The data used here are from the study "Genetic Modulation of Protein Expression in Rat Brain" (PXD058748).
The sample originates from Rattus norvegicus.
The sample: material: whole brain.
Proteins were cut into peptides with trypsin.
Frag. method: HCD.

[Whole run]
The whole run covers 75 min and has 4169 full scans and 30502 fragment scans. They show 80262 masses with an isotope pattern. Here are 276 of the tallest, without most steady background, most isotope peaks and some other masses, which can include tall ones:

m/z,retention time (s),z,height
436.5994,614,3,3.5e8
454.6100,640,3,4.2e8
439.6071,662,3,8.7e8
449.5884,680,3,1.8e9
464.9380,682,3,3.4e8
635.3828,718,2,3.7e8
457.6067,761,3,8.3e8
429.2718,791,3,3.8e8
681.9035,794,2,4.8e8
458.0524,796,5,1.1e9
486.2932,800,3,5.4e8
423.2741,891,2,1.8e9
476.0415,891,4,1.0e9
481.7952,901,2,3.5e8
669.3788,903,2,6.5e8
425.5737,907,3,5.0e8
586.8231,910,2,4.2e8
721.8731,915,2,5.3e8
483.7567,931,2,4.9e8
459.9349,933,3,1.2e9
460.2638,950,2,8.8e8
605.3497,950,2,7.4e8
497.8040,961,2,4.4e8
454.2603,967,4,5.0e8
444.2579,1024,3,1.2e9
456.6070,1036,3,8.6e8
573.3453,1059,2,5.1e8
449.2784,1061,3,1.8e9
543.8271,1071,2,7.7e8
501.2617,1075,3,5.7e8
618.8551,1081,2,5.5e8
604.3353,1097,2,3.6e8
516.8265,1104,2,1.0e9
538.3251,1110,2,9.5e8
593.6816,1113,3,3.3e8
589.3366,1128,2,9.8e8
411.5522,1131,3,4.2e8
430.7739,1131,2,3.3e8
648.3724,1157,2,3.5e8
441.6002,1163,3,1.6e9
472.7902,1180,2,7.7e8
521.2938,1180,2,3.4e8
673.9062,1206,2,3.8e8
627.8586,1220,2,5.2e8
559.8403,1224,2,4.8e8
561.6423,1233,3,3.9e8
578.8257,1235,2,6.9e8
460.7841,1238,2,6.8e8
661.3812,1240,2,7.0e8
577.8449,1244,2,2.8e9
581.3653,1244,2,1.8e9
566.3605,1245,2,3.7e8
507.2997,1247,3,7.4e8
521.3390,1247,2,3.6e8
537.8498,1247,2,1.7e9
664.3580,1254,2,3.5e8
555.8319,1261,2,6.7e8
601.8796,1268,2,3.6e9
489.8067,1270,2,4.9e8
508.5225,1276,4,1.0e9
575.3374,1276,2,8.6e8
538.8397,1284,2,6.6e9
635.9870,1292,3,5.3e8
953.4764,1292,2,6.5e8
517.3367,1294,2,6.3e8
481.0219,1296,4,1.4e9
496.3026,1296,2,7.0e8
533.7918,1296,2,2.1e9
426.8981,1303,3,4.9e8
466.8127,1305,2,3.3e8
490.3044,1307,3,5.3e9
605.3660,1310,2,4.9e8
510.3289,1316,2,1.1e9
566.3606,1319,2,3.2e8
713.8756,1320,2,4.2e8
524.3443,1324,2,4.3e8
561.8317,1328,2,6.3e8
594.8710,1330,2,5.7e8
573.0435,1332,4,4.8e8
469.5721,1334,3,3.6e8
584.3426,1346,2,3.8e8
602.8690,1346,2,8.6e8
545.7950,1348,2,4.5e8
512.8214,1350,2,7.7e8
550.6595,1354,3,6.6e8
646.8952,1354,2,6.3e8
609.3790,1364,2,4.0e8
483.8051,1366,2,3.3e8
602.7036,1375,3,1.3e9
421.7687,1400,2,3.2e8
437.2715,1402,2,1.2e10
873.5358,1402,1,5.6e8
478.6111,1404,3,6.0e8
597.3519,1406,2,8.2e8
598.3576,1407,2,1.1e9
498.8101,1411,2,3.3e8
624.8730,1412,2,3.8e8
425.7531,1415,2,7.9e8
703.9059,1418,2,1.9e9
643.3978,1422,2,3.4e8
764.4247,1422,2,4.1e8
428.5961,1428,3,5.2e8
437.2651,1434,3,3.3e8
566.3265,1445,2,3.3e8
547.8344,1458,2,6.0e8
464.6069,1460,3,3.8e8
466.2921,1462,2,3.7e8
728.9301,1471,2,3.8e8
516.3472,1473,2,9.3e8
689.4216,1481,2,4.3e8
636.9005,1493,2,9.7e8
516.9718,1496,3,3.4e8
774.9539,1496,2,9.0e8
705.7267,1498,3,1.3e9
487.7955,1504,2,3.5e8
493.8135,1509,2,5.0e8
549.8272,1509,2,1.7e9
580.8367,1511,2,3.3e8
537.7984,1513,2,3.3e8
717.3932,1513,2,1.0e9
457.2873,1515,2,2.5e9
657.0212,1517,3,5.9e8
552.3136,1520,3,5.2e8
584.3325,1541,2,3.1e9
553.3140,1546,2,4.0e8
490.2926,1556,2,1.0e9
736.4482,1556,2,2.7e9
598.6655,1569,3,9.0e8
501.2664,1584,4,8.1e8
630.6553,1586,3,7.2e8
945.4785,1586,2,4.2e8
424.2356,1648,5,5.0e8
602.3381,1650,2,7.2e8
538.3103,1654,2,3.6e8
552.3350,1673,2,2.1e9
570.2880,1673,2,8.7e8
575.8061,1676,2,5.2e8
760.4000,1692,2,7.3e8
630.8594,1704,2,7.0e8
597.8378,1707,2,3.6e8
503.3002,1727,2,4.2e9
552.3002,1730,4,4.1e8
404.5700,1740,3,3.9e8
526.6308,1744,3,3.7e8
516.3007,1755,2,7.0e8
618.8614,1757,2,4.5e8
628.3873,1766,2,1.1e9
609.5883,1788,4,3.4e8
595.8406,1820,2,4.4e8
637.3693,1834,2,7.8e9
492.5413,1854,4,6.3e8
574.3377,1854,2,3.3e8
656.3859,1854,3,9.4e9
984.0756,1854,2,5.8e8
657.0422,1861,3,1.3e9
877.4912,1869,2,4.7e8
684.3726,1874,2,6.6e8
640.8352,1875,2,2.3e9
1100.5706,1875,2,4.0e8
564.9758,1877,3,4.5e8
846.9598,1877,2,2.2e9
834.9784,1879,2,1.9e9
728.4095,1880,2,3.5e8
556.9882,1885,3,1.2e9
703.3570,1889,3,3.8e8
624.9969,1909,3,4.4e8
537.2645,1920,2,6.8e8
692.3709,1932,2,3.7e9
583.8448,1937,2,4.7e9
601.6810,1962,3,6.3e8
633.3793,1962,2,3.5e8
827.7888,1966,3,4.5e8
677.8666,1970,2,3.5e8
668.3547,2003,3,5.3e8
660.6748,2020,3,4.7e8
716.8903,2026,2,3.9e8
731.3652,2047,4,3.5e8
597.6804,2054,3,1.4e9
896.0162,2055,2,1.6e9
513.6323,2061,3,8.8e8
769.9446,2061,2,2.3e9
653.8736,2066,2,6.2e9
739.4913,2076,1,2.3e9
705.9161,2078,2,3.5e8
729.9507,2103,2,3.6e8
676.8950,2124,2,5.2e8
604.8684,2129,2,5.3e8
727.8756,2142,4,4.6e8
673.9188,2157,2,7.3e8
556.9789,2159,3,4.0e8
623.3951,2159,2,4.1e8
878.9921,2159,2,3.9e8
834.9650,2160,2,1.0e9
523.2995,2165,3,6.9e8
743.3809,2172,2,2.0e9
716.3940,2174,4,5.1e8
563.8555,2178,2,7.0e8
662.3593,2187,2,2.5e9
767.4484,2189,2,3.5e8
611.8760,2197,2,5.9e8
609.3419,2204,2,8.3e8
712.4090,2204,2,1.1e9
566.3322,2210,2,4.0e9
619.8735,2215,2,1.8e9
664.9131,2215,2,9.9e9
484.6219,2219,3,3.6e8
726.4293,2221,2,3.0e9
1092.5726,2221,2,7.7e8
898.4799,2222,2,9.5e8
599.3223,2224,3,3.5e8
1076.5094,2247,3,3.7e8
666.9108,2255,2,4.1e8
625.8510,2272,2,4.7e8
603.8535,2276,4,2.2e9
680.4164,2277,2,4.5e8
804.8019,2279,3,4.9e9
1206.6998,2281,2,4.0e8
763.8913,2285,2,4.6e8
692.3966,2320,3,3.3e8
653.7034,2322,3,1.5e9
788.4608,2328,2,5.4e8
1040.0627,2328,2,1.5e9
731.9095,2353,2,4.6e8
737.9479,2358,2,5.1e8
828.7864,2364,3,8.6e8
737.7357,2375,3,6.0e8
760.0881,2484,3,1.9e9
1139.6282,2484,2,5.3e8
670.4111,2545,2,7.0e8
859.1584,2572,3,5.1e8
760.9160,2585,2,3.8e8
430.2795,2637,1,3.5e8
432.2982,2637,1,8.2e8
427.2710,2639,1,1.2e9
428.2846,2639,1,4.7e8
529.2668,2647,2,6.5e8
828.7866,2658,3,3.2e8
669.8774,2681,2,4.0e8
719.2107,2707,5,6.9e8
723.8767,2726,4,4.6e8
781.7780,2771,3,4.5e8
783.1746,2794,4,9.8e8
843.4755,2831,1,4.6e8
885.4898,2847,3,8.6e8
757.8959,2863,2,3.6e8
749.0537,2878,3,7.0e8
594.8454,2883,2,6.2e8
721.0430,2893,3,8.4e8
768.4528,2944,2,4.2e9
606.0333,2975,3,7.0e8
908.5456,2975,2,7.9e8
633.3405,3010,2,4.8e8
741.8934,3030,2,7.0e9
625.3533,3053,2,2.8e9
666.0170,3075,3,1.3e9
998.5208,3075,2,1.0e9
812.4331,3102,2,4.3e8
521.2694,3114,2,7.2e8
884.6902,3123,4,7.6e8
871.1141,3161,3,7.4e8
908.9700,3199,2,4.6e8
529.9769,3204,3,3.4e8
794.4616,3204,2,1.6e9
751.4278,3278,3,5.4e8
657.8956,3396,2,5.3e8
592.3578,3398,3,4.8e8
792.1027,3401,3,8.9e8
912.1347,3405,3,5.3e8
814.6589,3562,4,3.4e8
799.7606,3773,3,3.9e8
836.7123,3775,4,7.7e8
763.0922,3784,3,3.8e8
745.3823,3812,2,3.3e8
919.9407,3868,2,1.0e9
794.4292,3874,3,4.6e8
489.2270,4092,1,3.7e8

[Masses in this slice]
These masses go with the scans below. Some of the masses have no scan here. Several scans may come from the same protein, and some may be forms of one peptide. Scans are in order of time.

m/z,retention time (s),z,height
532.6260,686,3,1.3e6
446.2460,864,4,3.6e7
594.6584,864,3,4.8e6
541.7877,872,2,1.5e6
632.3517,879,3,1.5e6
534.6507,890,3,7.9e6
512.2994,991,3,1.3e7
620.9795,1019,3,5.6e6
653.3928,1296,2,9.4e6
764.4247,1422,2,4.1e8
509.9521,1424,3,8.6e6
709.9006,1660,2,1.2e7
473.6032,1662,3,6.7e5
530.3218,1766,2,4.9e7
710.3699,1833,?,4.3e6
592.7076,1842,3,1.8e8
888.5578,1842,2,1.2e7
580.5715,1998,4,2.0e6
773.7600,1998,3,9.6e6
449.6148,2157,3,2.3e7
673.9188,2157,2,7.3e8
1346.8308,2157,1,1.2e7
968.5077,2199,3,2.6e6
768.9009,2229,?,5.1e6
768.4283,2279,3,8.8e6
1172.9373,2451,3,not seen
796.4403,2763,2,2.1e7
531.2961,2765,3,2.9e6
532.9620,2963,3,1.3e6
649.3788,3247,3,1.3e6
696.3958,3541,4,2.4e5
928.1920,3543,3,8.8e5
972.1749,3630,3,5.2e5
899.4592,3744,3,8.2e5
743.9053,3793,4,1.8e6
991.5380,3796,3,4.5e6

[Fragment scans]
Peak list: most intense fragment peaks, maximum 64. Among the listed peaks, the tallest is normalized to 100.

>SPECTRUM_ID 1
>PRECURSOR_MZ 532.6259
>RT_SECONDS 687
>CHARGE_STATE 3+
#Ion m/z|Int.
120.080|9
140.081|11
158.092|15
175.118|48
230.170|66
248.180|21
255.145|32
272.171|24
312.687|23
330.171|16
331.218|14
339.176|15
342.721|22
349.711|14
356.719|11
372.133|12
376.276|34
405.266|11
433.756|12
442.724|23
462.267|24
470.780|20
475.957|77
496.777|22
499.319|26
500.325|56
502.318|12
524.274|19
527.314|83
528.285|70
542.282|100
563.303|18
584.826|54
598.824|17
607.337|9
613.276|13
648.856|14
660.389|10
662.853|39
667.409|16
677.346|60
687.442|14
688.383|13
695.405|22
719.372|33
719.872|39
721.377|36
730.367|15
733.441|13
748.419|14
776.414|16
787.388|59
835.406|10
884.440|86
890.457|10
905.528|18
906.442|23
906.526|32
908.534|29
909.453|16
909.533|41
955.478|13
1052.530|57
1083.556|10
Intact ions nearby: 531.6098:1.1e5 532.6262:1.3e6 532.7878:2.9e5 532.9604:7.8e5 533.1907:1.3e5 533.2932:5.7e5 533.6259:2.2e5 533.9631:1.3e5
Identified fragments:
158.092,y1-NH3+
175.118,y1+
230.170,whole tag
255.145,y2-NH3+
272.171,y2+
312.687,b4-NH3++
356.719,b5++
372.133,internal PGGC(cam)
433.756,b7++
442.724,y8++
462.267,b8++
527.314,b3-NH3+
542.282,b9++
598.824,b10++
613.276,internal PGGC(cam)IQ
662.853,b11++
695.405,b5-NH3+
730.367,y6+
787.388,y7+
884.440,y8+
955.478,y9+
1052.530,y10+
1083.556,b9+
Candidates:
1) (tmt)-GTRPAPGGC(cam)IQPR (confidence 0.99)

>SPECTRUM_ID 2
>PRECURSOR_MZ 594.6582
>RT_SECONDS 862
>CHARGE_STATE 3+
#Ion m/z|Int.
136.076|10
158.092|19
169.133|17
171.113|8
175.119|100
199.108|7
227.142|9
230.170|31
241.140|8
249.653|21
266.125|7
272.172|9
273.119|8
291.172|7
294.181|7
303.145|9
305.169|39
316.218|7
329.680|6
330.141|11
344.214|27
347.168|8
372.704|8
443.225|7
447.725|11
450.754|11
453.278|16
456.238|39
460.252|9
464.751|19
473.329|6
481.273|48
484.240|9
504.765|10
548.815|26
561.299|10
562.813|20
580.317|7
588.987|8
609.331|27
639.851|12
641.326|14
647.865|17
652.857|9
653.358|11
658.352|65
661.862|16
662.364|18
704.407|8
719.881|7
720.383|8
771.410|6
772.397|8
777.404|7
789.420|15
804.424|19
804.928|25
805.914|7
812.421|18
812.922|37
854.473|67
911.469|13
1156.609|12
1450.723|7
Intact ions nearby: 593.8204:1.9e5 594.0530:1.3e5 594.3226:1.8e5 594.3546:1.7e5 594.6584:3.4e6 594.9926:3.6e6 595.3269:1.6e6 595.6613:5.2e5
Identified fragments:
136.076,immonium Y
158.092,y1-NH3+
171.113,internal LG
175.119,y1+
199.108,internal PT
230.170,whole tag
241.140,b2++
266.125,internal HQ
273.119,y2-NH3+
294.181,internal PVP
305.169,b3++
316.218,a1+
329.680,y6++
330.141,y3-NH3+
344.214,b1+
347.168,y3+
443.225,y4-NH3+
453.278,a2+
456.238,b5-NH3++
460.252,y4+
464.751,b5++
481.273,b2+
484.240,internal PTLGD
504.765,b6-NH3++
561.299,y5+
562.813,b7++
588.987,p-NH3+++
609.331,b3+
641.326,y6-NH3+
652.857,b9-H2O++
653.358,b9-H2O++ isotope
658.352,y6+
661.862,b9++
662.364,b9++ isotope
719.881,y12++
720.383,y12++ isotope
772.397,b4+
804.424,b12++
804.928,b12++ isotope
854.473,y8+
911.469,b5-NH3+
1156.609,y10-NH3+
Candidates:
1) (tmt)-NHQYRPVPTLGDR (confidence 0.99)

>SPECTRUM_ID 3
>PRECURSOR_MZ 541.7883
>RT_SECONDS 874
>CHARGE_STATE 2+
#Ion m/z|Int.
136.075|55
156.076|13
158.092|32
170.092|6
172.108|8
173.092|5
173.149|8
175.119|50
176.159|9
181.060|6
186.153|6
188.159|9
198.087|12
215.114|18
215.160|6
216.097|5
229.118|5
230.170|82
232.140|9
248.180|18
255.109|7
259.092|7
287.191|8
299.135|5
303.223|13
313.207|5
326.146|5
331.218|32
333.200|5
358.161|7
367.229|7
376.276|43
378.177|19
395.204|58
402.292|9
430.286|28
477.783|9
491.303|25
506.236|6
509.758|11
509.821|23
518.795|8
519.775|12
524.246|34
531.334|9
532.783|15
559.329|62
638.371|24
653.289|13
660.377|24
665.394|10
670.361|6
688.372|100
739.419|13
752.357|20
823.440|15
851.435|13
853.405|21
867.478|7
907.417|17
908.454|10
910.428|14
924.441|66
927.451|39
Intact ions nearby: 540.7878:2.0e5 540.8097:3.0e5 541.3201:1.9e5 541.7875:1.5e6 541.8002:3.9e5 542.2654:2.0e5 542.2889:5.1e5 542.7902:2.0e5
Identified fragments:
136.075,immonium Y
158.092,y1-NH3+
175.119,y1+
215.114,y2-NH3+
229.118,internal VE
230.170,whole tag
232.140,y2+
259.092,internal EE
303.223,a1+
331.218,b1+
358.161,internal VEE
378.177,y3-NH3+
395.204,y3+
402.292,a2+
430.286,b2+
506.236,y4-H2O+
524.246,y4+
531.334,a3+
532.783,p-H2O++
559.329,b3+
653.289,y5+
660.377,a4+
670.361,b4-H2O+
688.372,b4+
752.357,y6+
823.440,a5+
851.435,b5+
908.454,b6+
Candidates:
1) (tmt)-TVEEYGR (confidence 0.99)

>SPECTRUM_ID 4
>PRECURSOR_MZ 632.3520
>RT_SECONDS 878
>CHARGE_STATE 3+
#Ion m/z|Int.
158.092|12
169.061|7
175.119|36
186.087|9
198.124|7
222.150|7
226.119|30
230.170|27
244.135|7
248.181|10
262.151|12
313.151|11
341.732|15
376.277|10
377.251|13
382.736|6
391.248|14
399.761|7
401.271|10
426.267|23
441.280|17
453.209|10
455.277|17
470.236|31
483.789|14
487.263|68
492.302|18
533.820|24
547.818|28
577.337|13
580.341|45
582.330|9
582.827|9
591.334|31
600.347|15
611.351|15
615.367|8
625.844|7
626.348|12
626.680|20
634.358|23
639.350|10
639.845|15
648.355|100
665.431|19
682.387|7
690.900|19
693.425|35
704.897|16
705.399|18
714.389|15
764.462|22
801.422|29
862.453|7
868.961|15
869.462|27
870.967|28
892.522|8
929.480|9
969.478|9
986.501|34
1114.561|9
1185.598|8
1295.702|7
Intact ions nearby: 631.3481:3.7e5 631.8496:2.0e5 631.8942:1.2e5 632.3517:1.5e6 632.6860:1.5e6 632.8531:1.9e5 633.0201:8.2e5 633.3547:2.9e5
Identified fragments:
158.092,y1-NH3+
175.119,y1+
230.170,whole tag
244.135,y4++
262.151,y2+
313.151,internal QPS
470.236,y4-NH3+
487.263,y4+
547.818,b5++
582.330,b6-H2O++
582.827,b6-H2O++ isotope
591.334,b6++
626.348,p-H2O+++
626.680,p-NH3+++
704.897,b8++
705.399,b8++ isotope
714.389,y6+
801.422,y7+
Candidates:
1) (tmt)-YK(tmt)TENSLNQPSR (confidence 0.45)
2) (tmt)-YK(tmt)TENSNLQPSR (confidence 0.25)

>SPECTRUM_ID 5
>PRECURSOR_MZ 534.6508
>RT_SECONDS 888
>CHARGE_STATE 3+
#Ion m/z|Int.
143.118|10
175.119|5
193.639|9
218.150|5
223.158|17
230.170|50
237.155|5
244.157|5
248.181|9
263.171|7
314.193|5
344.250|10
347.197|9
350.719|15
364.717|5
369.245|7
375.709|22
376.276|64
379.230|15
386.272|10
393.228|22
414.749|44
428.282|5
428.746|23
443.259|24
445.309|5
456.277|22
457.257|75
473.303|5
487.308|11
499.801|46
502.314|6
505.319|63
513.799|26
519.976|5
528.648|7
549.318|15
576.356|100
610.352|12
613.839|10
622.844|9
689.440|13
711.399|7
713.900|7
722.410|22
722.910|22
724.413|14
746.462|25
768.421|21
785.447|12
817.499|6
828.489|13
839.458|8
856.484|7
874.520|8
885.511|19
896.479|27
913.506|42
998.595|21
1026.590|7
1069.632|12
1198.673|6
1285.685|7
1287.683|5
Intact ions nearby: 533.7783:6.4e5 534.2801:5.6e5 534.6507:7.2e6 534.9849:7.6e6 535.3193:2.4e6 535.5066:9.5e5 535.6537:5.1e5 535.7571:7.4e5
Identified fragments:
193.639,b1++
230.170,whole tag
237.155,b2++
244.157,y2-H2O++
314.193,b4++
364.717,b5++
376.276,y1+
386.272,b1+
393.228,b6++
428.746,b7++
445.309,a2+
456.277,b2-NH3+
457.257,b8++
473.303,b2+
487.308,y2-H2O+
505.319,y2+
513.799,b9++
528.648,p-H2O+++
549.318,b10++
576.356,y3+
610.352,b4-NH3+
613.839,b11++
689.440,y4+
711.399,b5-NH3+
746.462,y5+
768.421,b6-NH3+
785.447,b6+
817.499,y6+
828.489,a7+
839.458,b7-NH3+
856.484,b7+
874.520,y7+
885.511,a8+
896.479,b8-NH3+
913.506,b8+
998.595,a9+
1026.590,b9+
1198.673,y11-H2O+
Candidates:
1) (tmt)-RSPGTGAGLAEK(tmt) (confidence 0.99)

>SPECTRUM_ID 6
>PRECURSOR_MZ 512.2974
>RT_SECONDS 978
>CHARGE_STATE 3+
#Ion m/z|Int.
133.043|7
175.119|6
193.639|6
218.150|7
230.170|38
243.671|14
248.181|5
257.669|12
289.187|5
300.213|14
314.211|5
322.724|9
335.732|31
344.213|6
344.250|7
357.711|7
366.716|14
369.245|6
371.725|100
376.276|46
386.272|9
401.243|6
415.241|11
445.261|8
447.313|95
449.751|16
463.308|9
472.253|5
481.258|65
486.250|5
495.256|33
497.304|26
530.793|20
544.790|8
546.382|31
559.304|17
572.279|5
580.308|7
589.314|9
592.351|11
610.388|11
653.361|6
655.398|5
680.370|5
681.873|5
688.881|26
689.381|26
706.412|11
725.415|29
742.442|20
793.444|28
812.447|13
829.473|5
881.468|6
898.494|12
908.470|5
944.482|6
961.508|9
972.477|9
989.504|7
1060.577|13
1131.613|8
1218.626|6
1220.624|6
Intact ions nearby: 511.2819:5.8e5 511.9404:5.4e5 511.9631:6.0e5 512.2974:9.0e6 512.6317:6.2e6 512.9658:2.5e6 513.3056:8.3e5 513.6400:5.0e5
Identified fragments:
133.043,immonium C(cam)
193.639,b1++
230.170,whole tag
257.669,b2++
314.211,b3++
371.725,b4++
376.276,y1+
386.272,b1+
415.241,b5++
447.313,y2+
486.250,b6-H2O++
495.256,b6++
497.304,b2-NH3+
544.790,b7++
546.382,y3+
580.308,b8++
610.388,b3-NH3+
689.381,y4-NH3+
706.412,y4+
725.415,b4-NH3+
742.442,b4+
793.444,y5+
812.447,b5-NH3+
829.473,b5+
908.470,y6+
961.508,a6+
972.477,b6-NH3+
989.504,b6+
1131.613,y8-H2O+
Candidates:
1) (tmt)-RQLDSC(cam)VAK(tmt) (confidence 0.99)

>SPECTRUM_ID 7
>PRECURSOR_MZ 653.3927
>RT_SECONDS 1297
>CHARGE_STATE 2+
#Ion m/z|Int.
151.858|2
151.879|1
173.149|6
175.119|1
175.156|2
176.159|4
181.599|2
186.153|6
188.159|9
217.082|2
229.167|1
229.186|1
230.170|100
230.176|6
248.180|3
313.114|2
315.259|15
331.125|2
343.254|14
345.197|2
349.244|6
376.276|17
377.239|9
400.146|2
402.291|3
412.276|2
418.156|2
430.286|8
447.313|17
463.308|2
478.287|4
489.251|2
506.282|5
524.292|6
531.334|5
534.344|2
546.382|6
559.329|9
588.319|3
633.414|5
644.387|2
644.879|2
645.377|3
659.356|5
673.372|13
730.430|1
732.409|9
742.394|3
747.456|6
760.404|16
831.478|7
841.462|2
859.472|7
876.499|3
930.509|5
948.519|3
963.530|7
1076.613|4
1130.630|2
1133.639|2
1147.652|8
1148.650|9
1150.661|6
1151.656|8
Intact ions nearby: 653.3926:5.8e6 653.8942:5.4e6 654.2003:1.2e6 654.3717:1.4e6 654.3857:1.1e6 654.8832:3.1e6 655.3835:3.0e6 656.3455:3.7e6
Identified fragments:
230.170,whole tag
313.114,internal SEN-H2O
315.259,a1+
331.125,internal SEN
343.254,b1+
376.276,y1+
402.291,a2+
412.276,b2-H2O+
418.156,internal SENS
430.286,b2+
447.313,y2+
531.334,a3+
546.382,y3+
559.329,b3+
633.414,y4+
644.387,p-H2O++
644.879,p-NH3++
645.377,a4+
673.372,b4+
730.430,y5-NH3+
732.409,a5+
742.394,b5-H2O+
747.456,y5+
760.404,b5+
831.478,a6+
841.462,b6-H2O+
859.472,b6+
876.499,y6+
930.509,b7+
963.530,y7+
Candidates:
1) (tmt)-LSENSVAK(tmt) (confidence 0.99)

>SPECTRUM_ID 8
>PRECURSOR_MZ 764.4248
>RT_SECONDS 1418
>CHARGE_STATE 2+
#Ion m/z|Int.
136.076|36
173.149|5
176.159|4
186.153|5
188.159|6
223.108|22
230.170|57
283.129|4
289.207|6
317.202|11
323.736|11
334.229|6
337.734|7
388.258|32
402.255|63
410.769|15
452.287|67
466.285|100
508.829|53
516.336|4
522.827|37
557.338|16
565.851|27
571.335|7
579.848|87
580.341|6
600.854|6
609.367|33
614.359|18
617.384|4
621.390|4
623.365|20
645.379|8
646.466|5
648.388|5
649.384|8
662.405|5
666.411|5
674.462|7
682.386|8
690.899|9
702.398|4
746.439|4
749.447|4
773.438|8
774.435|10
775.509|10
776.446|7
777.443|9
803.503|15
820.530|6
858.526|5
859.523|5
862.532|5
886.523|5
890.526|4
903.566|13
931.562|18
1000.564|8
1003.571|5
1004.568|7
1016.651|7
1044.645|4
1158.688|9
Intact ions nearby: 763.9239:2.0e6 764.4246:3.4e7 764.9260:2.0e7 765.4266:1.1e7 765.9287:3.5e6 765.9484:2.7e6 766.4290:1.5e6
Identified fragments:
136.076,immonium Y
230.170,whole tag
283.129,y2+
289.207,a1+
317.202,b1+
466.285,b4++
522.827,b5++
571.335,b6-NH3++
579.848,b6++
614.359,b7-H2O++
623.365,b7++
646.466,a2+
674.462,b2+
775.509,a3+
803.503,b3+
903.566,a4+
931.562,b4+
1016.651,a5+
1044.645,b5+
1158.688,b6+
Candidates:
1) (tmt)-SK(tmt)EQLNSYT (confidence 0.99)

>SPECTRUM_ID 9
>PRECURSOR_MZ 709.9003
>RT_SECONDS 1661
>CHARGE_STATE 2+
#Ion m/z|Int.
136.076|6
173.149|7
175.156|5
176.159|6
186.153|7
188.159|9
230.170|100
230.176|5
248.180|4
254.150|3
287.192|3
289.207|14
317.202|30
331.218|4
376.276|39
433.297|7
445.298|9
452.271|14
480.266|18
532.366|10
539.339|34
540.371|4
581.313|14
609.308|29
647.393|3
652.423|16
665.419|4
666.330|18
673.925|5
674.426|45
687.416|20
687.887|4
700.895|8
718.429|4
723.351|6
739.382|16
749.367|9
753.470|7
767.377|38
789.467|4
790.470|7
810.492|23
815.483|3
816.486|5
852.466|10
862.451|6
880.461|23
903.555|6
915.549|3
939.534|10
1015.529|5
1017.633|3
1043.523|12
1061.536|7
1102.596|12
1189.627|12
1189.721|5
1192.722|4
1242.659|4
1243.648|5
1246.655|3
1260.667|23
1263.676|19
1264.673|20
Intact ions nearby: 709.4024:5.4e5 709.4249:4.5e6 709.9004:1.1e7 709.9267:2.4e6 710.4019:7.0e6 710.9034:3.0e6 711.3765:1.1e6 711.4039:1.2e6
Identified fragments:
136.076,immonium Y
230.170,whole tag
289.207,a1+
317.202,b1+
376.276,y1+
452.271,a2+
480.266,b2+
539.339,y2+
581.313,a3+
609.308,b3+
652.423,y3+
666.330,b4+
700.895,p-H2O++
739.382,a5+
749.367,b5-H2O+
753.470,y4+
767.377,b5+
810.492,y5+
852.466,a6+
862.451,b6-H2O+
880.461,b6+
939.534,y6+
1015.529,a7+
1043.523,b7+
1102.596,y7+
Candidates:
1) (tmt)-SYEGTLYK(tmt) (confidence 0.99)

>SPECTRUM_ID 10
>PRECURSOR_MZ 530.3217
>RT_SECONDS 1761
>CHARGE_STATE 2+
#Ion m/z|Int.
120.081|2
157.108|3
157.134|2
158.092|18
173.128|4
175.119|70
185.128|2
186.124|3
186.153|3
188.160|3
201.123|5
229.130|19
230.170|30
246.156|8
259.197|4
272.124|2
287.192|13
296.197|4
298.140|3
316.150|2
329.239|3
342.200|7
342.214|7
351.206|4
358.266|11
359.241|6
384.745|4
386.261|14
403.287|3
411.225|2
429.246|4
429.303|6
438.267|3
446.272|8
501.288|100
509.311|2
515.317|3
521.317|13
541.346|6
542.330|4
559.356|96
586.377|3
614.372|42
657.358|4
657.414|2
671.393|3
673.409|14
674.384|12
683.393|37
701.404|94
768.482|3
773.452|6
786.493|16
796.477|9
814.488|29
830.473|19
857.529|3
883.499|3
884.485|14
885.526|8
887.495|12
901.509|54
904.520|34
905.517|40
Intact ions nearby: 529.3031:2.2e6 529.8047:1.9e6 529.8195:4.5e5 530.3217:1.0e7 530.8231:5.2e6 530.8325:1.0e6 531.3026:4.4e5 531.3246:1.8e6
Identified fragments:
157.108,y1-H2O+
157.134,internal LA-CO
158.092,y1-NH3+
173.128,internal LS-CO
175.119,y1+
185.128,internal LA
201.123,internal LS
229.130,y2-NH3+
230.170,whole tag
246.156,y2+
259.197,a1+
287.192,b1+
298.140,internal DLS-H2O
316.150,internal DLS
342.214,y3-NH3+
358.266,a2+
359.241,y3+
386.261,b2+
429.246,y4-NH3+
446.272,y4+
501.288,b3+
521.317,p-H2O++
541.346,y5-H2O+
542.330,y5-NH3+
559.356,y5+
586.377,a4+
614.372,b4+
657.358,y6-NH3+
673.409,a5+
674.384,y6+
683.393,b5-H2O+
701.404,b5+
773.452,y7+
786.493,a6+
796.477,b6-H2O+
814.488,b6+
857.529,a7+
885.526,b7+
Candidates:
1) (tmt)-GVDLSLAR (confidence 0.99)

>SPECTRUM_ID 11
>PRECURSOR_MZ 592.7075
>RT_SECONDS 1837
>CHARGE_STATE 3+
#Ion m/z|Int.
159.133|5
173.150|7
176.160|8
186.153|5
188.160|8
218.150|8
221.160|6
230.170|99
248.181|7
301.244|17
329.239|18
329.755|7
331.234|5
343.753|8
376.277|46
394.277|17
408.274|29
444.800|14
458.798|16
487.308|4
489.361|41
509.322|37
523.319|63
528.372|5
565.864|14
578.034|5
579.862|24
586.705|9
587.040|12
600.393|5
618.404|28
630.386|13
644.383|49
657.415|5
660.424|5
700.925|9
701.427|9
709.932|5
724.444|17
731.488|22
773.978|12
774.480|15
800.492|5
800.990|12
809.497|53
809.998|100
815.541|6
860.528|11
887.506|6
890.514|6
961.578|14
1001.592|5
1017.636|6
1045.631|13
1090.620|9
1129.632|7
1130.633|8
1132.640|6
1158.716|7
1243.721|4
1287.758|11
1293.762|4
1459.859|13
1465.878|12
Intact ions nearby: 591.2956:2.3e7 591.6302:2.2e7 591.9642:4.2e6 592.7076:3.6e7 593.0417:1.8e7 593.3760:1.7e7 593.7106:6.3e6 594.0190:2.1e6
Identified fragments:
230.170,whole tag
301.244,a1+
329.239,b1+
343.753,b2++
376.277,y1+
408.274,b3++
458.798,b4++
487.308,internal K(tmt)E
489.361,y2+
523.319,b5++
579.862,b6++
586.705,p-H2O+++
587.040,p-H2O+++ isotope
600.393,y3-H2O+
618.404,y3+
644.383,b7++
700.925,b8++
701.427,b8++ isotope
724.444,y8++
731.488,y4+
815.541,b3+
860.528,y5+
961.578,y6+
1017.636,a5+
1045.631,b5+
1090.620,y7+
1158.716,b6+
1287.758,b7+
Candidates:
1) (tmt)-VK(tmt)ETELELK(tmt) (confidence 0.99)

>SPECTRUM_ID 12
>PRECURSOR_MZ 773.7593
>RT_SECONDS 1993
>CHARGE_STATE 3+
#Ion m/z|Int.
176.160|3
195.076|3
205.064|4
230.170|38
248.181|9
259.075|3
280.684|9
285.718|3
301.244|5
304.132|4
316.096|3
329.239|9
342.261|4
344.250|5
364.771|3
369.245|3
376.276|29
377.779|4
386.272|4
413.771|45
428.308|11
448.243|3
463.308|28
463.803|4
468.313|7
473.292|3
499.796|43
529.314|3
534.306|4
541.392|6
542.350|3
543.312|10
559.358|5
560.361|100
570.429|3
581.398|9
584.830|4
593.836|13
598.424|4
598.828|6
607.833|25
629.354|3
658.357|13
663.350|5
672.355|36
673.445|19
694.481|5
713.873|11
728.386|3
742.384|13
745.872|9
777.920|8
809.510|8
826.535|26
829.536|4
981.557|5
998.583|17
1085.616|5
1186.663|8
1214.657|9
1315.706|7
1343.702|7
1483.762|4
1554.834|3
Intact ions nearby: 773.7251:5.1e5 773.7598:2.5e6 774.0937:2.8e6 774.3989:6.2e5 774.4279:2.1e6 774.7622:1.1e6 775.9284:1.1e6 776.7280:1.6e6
Identified fragments:
205.064,internal M(ox)G
230.170,whole tag
280.684,y3++
304.132,internal M(ox)GV
376.276,y1+
386.272,b1+
413.771,b5++
463.308,y2+
468.313,b2-NH3+
499.796,b7++
534.306,b8-H2O++
542.350,y3-H2O+
543.312,b8++
560.361,y3+
570.429,a3+
581.398,b3-NH3+
598.424,b3+
598.828,b9-H2O++
607.833,b9++
663.350,b10-H2O++
672.355,b10++
673.445,y4+
694.481,b4-NH3+
745.872,b11++
809.510,b5-NH3+
826.535,b5+
829.536,y6+
981.557,b7-NH3+
998.583,b7+
1085.616,b8+
1186.663,a9+
1214.657,b9+
1315.706,a10+
1343.702,b10+
1483.762,b12-CH4SO+
Candidates:
1) (tmt)-RVILDGDSEEM(ox)GVIPSK(tmt) (confidence 0.99)

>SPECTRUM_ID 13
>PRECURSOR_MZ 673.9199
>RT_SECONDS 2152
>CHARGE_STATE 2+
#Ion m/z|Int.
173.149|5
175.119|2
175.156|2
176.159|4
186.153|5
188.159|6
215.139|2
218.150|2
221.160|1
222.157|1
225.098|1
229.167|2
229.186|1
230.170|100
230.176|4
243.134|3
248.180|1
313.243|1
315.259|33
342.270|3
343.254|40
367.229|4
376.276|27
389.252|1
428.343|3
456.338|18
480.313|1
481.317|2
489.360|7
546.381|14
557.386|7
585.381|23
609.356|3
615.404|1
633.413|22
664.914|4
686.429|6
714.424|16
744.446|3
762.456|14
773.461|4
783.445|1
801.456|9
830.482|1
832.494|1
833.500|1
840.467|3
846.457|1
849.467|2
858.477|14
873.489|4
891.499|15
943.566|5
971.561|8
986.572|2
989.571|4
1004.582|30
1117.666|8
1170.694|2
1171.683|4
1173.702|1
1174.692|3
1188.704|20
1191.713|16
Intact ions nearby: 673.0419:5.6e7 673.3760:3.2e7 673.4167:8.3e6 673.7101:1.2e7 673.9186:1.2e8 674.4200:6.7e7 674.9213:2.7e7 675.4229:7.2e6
Identified fragments:
215.139,internal LE-CO
230.170,whole tag
243.134,internal LE
315.259,a1+
343.254,b1+
376.276,y1+
428.343,a2+
456.338,b2+
489.360,y2+
546.381,y3+
557.386,a3+
585.381,b3+
615.404,y4-H2O+
633.413,y4+
664.914,p-H2O++
686.429,a4+
714.424,b4+
744.446,y5-H2O+
762.456,y5+
773.461,a5+
783.445,b5-H2O+
801.456,b5+
830.482,a6+
840.467,b6-H2O+
858.477,b6+
873.489,y6-H2O+
891.499,y6+
943.566,a7+
971.561,b7+
986.572,y7-H2O+
1004.582,y7+
Candidates:
1) (tmt)-ILEESGLK(tmt) (confidence 0.99)

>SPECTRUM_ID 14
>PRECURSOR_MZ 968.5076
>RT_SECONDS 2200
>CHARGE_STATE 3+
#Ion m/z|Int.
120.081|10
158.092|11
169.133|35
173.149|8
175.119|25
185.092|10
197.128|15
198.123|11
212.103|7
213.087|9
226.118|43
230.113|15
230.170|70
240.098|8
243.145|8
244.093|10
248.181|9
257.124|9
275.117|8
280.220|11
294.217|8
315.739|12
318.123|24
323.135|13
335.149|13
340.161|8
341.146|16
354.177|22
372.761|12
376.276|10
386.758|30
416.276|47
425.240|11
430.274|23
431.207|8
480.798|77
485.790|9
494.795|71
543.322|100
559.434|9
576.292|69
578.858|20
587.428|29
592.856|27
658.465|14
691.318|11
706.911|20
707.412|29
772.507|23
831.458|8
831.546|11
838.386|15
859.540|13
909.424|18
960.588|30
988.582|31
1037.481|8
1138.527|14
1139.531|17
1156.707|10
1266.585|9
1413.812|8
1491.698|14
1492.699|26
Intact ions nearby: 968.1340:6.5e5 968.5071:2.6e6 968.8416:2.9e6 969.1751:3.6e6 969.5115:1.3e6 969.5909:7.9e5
Identified fragments:
120.081,immonium F
158.092,y1-NH3+
169.133,internal PV-CO
175.119,y1+
185.092,internal DP-CO
197.128,internal PV
198.123,internal PQ-CO
212.103,internal QT-H2O
213.087,internal DP
226.118,internal PQ
230.113,internal QT
230.170,whole tag
244.093,internal DQ
257.124,internal QQ
294.217,b1++
318.123,y2-NH3+
335.149,y2+
341.146,internal DPQ
354.177,internal PQQ
386.758,b3++
425.240,internal PVLD
430.274,b4++
431.207,y3-NH3+
485.790,b5-H2O++
494.795,b5++
543.322,b6++
559.434,a1+
576.292,y4+
587.428,b1+
592.856,b7++
658.465,b2+
691.318,y5+
706.911,b9++
707.412,b9++ isotope
772.507,b3+
831.546,a4+
838.386,y6+
859.540,b4+
909.424,y7+
960.588,a5+
988.582,b5+
1037.481,y8+
1138.527,y9+
1139.531,y9+ isotope
1266.585,y10+
1491.698,y12+
1492.699,y12+ isotope
Candidates:
1) (tmt)-K(tmt)ANSEPVLDPQQTQAFDQLC(cam)R (confidence 0.99)

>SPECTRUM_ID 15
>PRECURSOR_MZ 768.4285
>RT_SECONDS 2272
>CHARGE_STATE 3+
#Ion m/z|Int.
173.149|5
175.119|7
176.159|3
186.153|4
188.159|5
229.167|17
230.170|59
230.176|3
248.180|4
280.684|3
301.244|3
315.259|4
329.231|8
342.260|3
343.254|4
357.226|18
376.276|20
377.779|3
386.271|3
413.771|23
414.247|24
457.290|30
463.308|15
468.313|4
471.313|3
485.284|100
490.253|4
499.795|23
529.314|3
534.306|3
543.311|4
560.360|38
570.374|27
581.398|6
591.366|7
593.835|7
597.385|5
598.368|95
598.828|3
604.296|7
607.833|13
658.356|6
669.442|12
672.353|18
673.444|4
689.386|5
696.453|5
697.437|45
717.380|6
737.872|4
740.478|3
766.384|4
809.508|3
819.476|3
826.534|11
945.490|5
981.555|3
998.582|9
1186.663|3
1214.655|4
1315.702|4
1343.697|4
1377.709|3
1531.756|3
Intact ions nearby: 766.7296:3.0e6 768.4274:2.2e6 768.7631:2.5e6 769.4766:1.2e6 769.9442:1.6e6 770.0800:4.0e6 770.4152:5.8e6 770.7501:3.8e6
Relative to scan 12, this peptide measures about 15.99 Da lighter. Recurring here: scan 12's b9++, b10+, b10++, y1+, y2+, y3+, y3++ and y4+. Shifted by that mass, divided by the ion's charge: that scan's b11++ to 737.872.
Identified fragments:
230.170,whole tag
280.684,y3++
376.276,y1+
386.271,b1+
413.771,b5++
463.308,y2+
468.313,b2-NH3+
499.795,b7++
534.306,b8-H2O++
543.311,b8++
560.360,y3+
581.398,b3-NH3+
598.828,b9-H2O++
607.833,b9++
672.353,b10++
673.444,y4+
737.872,b11++
766.384,b12++
809.508,b5-NH3+
826.534,b5+
981.555,b7-NH3+
998.582,b7+
1186.663,a9+
1214.655,b9+
1315.702,a10+
1343.697,b10+
1531.756,b12+
Candidates:
1) (tmt)-RVILDGDSEEMGVIPSK(tmt) (confidence 0.99)

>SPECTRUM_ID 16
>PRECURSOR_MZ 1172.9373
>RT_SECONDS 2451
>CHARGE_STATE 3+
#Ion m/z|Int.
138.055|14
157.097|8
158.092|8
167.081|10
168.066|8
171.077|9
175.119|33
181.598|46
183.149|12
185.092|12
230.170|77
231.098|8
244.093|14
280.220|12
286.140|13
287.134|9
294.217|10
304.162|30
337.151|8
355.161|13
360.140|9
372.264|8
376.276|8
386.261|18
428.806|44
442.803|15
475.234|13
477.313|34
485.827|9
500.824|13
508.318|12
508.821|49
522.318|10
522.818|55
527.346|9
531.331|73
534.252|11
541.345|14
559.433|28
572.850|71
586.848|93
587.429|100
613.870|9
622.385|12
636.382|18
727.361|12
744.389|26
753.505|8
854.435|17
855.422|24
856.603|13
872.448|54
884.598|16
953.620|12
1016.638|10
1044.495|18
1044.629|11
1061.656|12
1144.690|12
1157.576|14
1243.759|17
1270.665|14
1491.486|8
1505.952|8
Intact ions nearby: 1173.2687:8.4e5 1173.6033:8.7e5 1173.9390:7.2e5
Identified fragments:
157.097,internal PS-CO
158.092,y1-NH3+
167.081,internal PS-H2O
175.119,y1+
185.092,internal PS
230.170,whole tag
231.098,internal TE
244.093,internal DQ
286.140,internal PST
287.134,y2-NH3+
294.217,b1++
304.162,y2+
360.140,internal TEE
386.261,b3++
442.803,b4++
522.818,b5++
534.252,y4+
559.433,a1+
586.848,b6++
587.429,b1+
636.382,b7++
727.361,y6-NH3+
744.389,y6+
753.505,b3-H2O+
854.435,y7-H2O+
855.422,y7-NH3+
856.603,a4+
872.448,y7+
884.598,b4+
1016.638,a5+
1044.495,y9+
1044.629,b5+
1157.576,y10+
1270.665,y11+
Candidates:
1) (tmt)-K(tmt)PSLC(cam)QVPSTSSTDGAGDLLGDQPLTEER (confidence 0.99)

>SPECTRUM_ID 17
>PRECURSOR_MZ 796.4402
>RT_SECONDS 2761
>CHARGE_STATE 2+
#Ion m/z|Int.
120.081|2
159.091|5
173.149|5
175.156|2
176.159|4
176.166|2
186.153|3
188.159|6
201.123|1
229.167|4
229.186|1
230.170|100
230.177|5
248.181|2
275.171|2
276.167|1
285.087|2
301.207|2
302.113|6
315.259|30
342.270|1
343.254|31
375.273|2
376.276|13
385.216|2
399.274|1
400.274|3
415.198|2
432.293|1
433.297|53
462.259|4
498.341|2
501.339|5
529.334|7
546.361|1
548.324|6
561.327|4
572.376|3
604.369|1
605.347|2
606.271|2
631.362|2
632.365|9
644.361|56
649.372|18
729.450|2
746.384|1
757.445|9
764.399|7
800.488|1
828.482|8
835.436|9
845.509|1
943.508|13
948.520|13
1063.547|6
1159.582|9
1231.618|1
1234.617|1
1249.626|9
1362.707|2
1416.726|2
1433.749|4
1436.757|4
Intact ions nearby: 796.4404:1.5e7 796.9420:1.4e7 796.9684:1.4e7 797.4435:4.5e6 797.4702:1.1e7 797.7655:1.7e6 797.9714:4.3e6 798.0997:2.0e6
Identified fragments:
159.091,immonium W
230.170,whole tag
302.113,internal WD
315.259,a1+
343.254,b1+
376.276,y1+
415.198,internal WDL
433.297,y2+
501.339,a2+
529.334,b2+
548.324,y3+
631.362,y4-H2O+
644.361,b3+
649.372,y4+
729.450,a4+
746.384,y5-H2O+
757.445,b4+
764.399,y5+
800.488,a5+
828.482,b5+
835.436,y6+
943.508,b6+
948.520,y7+
1063.547,y8+
1159.582,b8+
1231.618,y9-H2O+
1249.626,y9+
Candidates:
1) (tmt)-IWDLADTDGK(tmt) (confidence 0.99)

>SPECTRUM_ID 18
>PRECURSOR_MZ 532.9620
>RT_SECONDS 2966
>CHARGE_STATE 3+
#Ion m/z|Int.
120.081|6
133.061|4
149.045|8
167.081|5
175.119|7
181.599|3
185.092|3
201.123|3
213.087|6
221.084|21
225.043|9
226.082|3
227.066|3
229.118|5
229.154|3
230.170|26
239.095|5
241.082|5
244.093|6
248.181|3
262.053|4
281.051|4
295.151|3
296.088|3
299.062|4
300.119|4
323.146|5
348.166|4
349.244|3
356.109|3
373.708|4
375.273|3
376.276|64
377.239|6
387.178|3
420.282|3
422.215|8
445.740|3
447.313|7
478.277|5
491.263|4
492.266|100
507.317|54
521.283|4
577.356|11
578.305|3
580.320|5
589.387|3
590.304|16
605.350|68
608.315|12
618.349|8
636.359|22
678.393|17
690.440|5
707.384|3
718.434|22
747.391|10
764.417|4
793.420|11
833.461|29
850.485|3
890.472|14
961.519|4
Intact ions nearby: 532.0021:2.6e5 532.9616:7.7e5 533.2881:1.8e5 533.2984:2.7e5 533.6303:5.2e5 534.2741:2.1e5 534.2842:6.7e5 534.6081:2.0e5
Identified fragments:
120.081,immonium F
201.123,internal DI-CO
229.118,internal DI
230.170,whole tag
244.093,internal DQ
349.244,a1+
373.708,y4-H2O++
376.276,y1+
377.239,b1+
492.266,b2+
507.317,y2+
577.356,a3+
605.350,b3+
618.349,y3-H2O+
636.359,y3+
690.440,a4+
718.434,b4+
747.391,y4-NH3+
764.417,y4+
833.461,b5+
961.519,b6+
Candidates:
1) (tmt)-FDILDQEMK(tmt) (confidence 0.99)

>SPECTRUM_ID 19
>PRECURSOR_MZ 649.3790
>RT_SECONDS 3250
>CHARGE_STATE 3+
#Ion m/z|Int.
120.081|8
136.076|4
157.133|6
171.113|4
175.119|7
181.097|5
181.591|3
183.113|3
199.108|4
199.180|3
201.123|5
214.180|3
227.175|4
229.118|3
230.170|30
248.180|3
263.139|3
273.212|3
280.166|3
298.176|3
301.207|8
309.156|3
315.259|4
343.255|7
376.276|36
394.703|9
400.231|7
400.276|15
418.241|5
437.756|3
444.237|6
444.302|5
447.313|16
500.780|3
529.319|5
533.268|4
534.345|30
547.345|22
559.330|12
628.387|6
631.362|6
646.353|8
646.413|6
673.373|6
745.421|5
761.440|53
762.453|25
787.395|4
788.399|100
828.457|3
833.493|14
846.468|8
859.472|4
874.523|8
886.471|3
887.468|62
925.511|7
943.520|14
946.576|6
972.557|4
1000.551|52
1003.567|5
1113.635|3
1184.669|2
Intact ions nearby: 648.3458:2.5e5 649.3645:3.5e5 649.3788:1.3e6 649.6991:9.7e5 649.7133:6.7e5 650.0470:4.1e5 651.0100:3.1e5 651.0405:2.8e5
Identified fragments:
199.180,internal LI-CO
201.123,internal LD-CO
227.175,internal LI
229.118,internal LD
230.170,whole tag
315.259,a1+
343.255,b1+
376.276,y1+
444.302,b2+
447.313,y2+
534.345,y3+
559.330,b3+
631.362,y4-H2O+
673.373,b4+
762.453,y5+
788.399,b5+
833.493,y6+
859.472,a6+
887.468,b6+
946.576,y7+
972.557,a7+
1000.551,b7+
1113.635,b8+
1184.669,b9+
Candidates:
1) (tmt)-ITDNDVLIALDSAK(tmt) (confidence 0.99)

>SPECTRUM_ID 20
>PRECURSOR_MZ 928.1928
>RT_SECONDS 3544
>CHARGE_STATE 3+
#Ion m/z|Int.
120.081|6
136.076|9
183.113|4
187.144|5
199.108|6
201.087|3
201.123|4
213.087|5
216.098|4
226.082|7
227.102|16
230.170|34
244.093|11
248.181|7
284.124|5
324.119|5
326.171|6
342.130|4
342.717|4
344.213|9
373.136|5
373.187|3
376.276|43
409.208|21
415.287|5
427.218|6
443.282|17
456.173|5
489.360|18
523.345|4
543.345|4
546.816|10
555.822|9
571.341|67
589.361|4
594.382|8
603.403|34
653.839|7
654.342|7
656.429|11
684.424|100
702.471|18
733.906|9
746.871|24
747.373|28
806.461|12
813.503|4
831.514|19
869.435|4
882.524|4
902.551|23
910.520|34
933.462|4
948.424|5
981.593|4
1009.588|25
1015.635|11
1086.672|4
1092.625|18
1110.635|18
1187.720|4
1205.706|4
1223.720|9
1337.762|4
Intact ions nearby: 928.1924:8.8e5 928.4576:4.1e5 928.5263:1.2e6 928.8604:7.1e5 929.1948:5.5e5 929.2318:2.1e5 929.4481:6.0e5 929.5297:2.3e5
Identified fragments:
183.113,internal VT-H2O
199.108,internal PE-CO
201.087,internal AE
201.123,internal VT
216.098,internal NE-CO
226.082,internal NE-H2O
227.102,internal PE
230.170,whole tag
244.093,internal NE
326.171,internal PEV
344.213,b1+
373.136,internal NEE
376.276,y1+
415.287,a2+
427.218,internal PEVT
443.282,b2+
489.360,y2+
543.345,a3+
571.341,b3+
603.403,y3+
654.342,internal PEVTIN
656.429,a4+
684.424,b4+
702.471,y4+
813.503,y5-H2O+
831.514,y5+
882.524,a6+
902.551,y6+
910.520,b6+
981.593,a7+
1009.588,b7+
1015.635,y7+
1086.672,y8+
1092.625,b8-H2O+
1110.635,b8+
1187.720,y9+
1205.706,b9-H2O+
1223.720,b9+
1337.762,b10+
Candidates:
1) (tmt)-NVQLPEVTINEETALAEVNLK(tmt) (confidence 0.99)

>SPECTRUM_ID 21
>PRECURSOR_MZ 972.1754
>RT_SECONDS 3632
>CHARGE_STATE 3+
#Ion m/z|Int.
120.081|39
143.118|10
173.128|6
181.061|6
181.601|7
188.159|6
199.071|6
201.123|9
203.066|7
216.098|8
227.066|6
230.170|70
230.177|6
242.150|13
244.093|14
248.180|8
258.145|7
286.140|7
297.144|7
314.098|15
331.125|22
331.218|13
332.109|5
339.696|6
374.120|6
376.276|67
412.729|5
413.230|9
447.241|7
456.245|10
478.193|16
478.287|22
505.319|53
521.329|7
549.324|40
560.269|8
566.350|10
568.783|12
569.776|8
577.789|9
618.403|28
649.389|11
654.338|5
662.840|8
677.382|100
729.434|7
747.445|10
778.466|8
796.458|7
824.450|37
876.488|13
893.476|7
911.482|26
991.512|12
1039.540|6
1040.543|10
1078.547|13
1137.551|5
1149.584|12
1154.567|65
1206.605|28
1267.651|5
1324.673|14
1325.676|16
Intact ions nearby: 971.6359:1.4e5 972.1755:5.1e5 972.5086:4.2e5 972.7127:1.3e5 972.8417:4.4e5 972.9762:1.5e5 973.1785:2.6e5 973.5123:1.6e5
Identified fragments:
120.081,immonium F
173.128,internal SL-CO
201.123,internal SL
203.066,internal SD
216.098,internal SQ
230.170,whole tag
242.150,internal GLA
244.093,internal QD
258.145,internal SLG
286.140,internal DIG
314.098,internal SDE-H2O
331.125,internal SQD
331.218,b1+
332.109,internal SDE
374.120,internal DEE
376.276,y1+
478.193,internal FSQD
478.287,b2+
505.319,y2+
521.329,a3+
549.324,b3+
618.403,y3+
649.389,a4+
677.382,b4+
729.434,y4-H2O+
747.445,y4+
796.458,a5+
824.450,b5+
876.488,y5+
893.476,b6-H2O+
911.482,b6+
991.512,y6+
1039.540,b7+
1078.547,y7+
1137.551,b8-NH3+
1149.584,y8+
1154.567,b8+
1206.605,y9+
1267.651,b9+
1324.673,b10+
1325.676,b10+ isotope
Candidates:
1) (tmt)-TFAQFSQDIGLASLGASDEEIEK(tmt) (confidence 0.99)

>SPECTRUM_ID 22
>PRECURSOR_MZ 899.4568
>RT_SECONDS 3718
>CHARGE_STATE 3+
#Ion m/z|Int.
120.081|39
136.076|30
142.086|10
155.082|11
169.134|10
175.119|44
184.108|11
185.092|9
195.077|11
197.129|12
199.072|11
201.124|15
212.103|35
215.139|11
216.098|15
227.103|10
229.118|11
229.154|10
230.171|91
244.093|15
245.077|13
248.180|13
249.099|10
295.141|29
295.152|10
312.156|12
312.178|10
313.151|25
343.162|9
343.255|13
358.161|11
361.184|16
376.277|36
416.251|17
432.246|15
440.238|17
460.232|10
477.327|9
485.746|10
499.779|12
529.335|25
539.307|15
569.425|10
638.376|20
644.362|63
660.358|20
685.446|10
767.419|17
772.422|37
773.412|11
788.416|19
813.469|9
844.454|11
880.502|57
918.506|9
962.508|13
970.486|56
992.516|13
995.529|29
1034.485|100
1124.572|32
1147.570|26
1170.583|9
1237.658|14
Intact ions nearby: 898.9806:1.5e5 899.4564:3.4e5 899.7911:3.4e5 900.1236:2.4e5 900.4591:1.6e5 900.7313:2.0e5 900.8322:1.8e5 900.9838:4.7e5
Identified fragments:
175.119,y1+
184.108,internal PN-CO
197.129,internal TL-H2O
201.124,internal LD-CO
212.103,internal PN
215.139,internal TL
216.098,internal NT
229.118,internal LD
230.171,whole tag
244.093,internal DQ
245.077,internal ED
295.141,internal PNT-H2O
295.152,y2-NH3+
312.178,y2+
313.151,internal PNT
358.161,internal LED
416.251,b1+
432.246,y7-NH3++
440.238,y3+
529.335,b2+
539.307,y4+
638.376,y5+
644.362,b3+
767.419,y6+
772.422,b4+
880.502,y7+
970.486,b6-CH4SO+
995.529,y8+
1034.485,b6+
1124.572,y9+
1147.570,b7+
1237.658,y10+
Candidates:
1) (tmt)-WLDQM(ox)DIPNTLEDLEVVQHR (confidence 0.99)

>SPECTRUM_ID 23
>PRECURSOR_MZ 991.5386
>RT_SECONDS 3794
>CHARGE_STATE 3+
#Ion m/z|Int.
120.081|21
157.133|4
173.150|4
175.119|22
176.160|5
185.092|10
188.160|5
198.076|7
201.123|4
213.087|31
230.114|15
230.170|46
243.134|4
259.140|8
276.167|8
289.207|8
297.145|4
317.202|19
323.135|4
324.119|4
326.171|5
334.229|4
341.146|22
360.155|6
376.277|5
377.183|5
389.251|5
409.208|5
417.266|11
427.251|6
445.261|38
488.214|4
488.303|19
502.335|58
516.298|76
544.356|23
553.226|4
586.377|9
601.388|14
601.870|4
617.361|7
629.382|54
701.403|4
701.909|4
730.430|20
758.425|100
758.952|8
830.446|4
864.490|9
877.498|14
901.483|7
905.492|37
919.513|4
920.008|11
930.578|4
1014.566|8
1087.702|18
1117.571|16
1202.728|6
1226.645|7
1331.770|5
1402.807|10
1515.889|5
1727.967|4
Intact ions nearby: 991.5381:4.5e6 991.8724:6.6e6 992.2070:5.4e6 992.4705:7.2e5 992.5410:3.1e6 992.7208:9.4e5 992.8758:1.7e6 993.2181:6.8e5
Identified fragments:
120.081,immonium F
175.119,y1+
185.092,internal PD-CO
213.087,internal PD
230.170,whole tag
243.134,internal LE
259.140,y2-NH3+
276.167,y2+
289.207,a1+
317.202,b1+
326.171,internal PDI
341.146,internal PDQ
360.155,internal FPD
389.251,y3+
417.266,a2+
427.251,b2-H2O+
445.261,b2+
488.214,internal FPDQ
488.303,a3+
502.335,y4+
516.298,b3+
544.356,y7++
553.226,internal PDQPD
586.377,internal DLK(tmt)
601.388,a4+
601.870,y8++
617.361,y5+
629.382,b4+
701.403,internal DLK(tmt)D
701.909,y10++
730.430,a5+
758.425,b5+
864.490,y13++
877.498,a6+
905.492,b6+
919.513,y14-H2O++
920.008,y14-NH3++
1087.702,y7+
1117.571,b8+
1202.728,y8+
1331.770,y9+
1402.807,y10+
1515.889,y11+
1727.967,y13+
Candidates:
1) (tmt)-SQALEFPDQPDIAEDLK(tmt)DLITR (confidence 0.99)

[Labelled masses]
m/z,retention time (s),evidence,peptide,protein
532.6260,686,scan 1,(tmt)-GTRPAPGGC(cam)IQPR,Camkk2
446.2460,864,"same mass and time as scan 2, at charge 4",(tmt)-NHQYRPVPTLGDR,Gpm6b
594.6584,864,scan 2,(tmt)-NHQYRPVPTLGDR,Gpm6b
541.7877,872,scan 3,(tmt)-TVEEYGR,Spectrin beta chain (A6HCB4)
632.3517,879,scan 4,(tmt)-YK(tmt)TENSLNQPSR (only a guess),"Apob, if the peptide is right"
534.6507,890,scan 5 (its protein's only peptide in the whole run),(tmt)-RSPGTGAGLAEK(tmt),Gjb1 (rests on one peptide)
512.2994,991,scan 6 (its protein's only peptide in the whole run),(tmt)-RQLDSC(cam)VAK(tmt),Fam136a (rests on one peptide)
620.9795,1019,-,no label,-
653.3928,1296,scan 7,(tmt)-LSENSVAK(tmt),Vps8
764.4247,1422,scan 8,(tmt)-SK(tmt)EQLNSYT,Gpm6b
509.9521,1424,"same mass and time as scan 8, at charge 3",(tmt)-SK(tmt)EQLNSYT,Gpm6b
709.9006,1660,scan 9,(tmt)-SYEGTLYK(tmt),Sbf1
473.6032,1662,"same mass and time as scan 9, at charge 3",(tmt)-SYEGTLYK(tmt),Sbf1
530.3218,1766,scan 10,(tmt)-GVDLSLAR,Camkk2
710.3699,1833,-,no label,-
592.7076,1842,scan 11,(tmt)-VK(tmt)ETELELK(tmt),Septin8
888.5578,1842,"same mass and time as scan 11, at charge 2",(tmt)-VK(tmt)ETELELK(tmt),Septin8
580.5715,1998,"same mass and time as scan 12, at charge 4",(tmt)-RVILDGDSEEM(ox)GVIPSK(tmt),Dlg2
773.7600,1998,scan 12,(tmt)-RVILDGDSEEM(ox)GVIPSK(tmt),Dlg2
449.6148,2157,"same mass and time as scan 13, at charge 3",(tmt)-ILEESGLK(tmt),Blvrb
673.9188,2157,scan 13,(tmt)-ILEESGLK(tmt),Blvrb
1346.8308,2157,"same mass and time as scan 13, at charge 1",(tmt)-ILEESGLK(tmt),Blvrb
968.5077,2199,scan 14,(tmt)-K(tmt)ANSEPVLDPQQTQAFDQLC(cam)R,Vps8
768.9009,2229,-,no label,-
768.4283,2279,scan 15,(tmt)-RVILDGDSEEMGVIPSK(tmt),Dlg2
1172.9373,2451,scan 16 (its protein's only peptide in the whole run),(tmt)-K(tmt)PSLC(cam)QVPSTSSTDGAGDLLGDQPLTEER,Arhgap39 (rests on one peptide)
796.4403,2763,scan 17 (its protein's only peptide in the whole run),(tmt)-IWDLADTDGK(tmt),Eps15 (rests on one peptide)
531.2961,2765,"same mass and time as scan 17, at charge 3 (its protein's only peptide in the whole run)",(tmt)-IWDLADTDGK(tmt),Eps15 (rests on one peptide)
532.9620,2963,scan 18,(tmt)-FDILDQEMK(tmt),Spectrin beta chain (A6HCB4)
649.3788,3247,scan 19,(tmt)-ITDNDVLIALDSAK(tmt),Apob
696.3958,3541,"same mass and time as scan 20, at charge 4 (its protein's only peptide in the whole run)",(tmt)-NVQLPEVTINEETALAEVNLK(tmt),Exosc8 (rests on one peptide)
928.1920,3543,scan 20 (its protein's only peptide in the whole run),(tmt)-NVQLPEVTINEETALAEVNLK(tmt),Exosc8 (rests on one peptide)
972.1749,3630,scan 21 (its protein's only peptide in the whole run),(tmt)-TFAQFSQDIGLASLGASDEEIEK(tmt),Th (rests on one peptide)
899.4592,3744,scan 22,(tmt)-WLDQM(ox)DIPNTLEDLEVVQHR,Spectrin beta chain (A6HCB4)
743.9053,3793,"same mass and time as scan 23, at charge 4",(tmt)-SQALEFPDQPDIAEDLK(tmt)DLITR,Camkk2
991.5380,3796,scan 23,(tmt)-SQALEFPDQPDIAEDLK(tmt)DLITR,Camkk2

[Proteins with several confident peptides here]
- Scans 1, 10 and 23: 3 peptides of Calcium/calmodulin-dependent protein kinase kinase 2 (Camkk2, O88831). These scans cover residues 62-69, 214-226 and 403-424 of its 587 residues.
- Scans 2 and 8: 2 peptides of Glycoprotein m6b (Gpm6b, A0A0G2JZB8). These scans cover residues 41-53 and 320-328 of its 328 residues.
- Scans 3, 18 and 22: 3 peptides of Spectrin beta chain (LOC314251, A6HCB4). These scans cover residues 870-898 and 1642-1648 of its 2347 residues.
- Scans 7 and 14: 2 peptides of VPS8 subunit of CORVET complex (Vps8, A0A8I5XWN5). These scans cover residues 603-610 and 1352-1372 of its 1431 residues.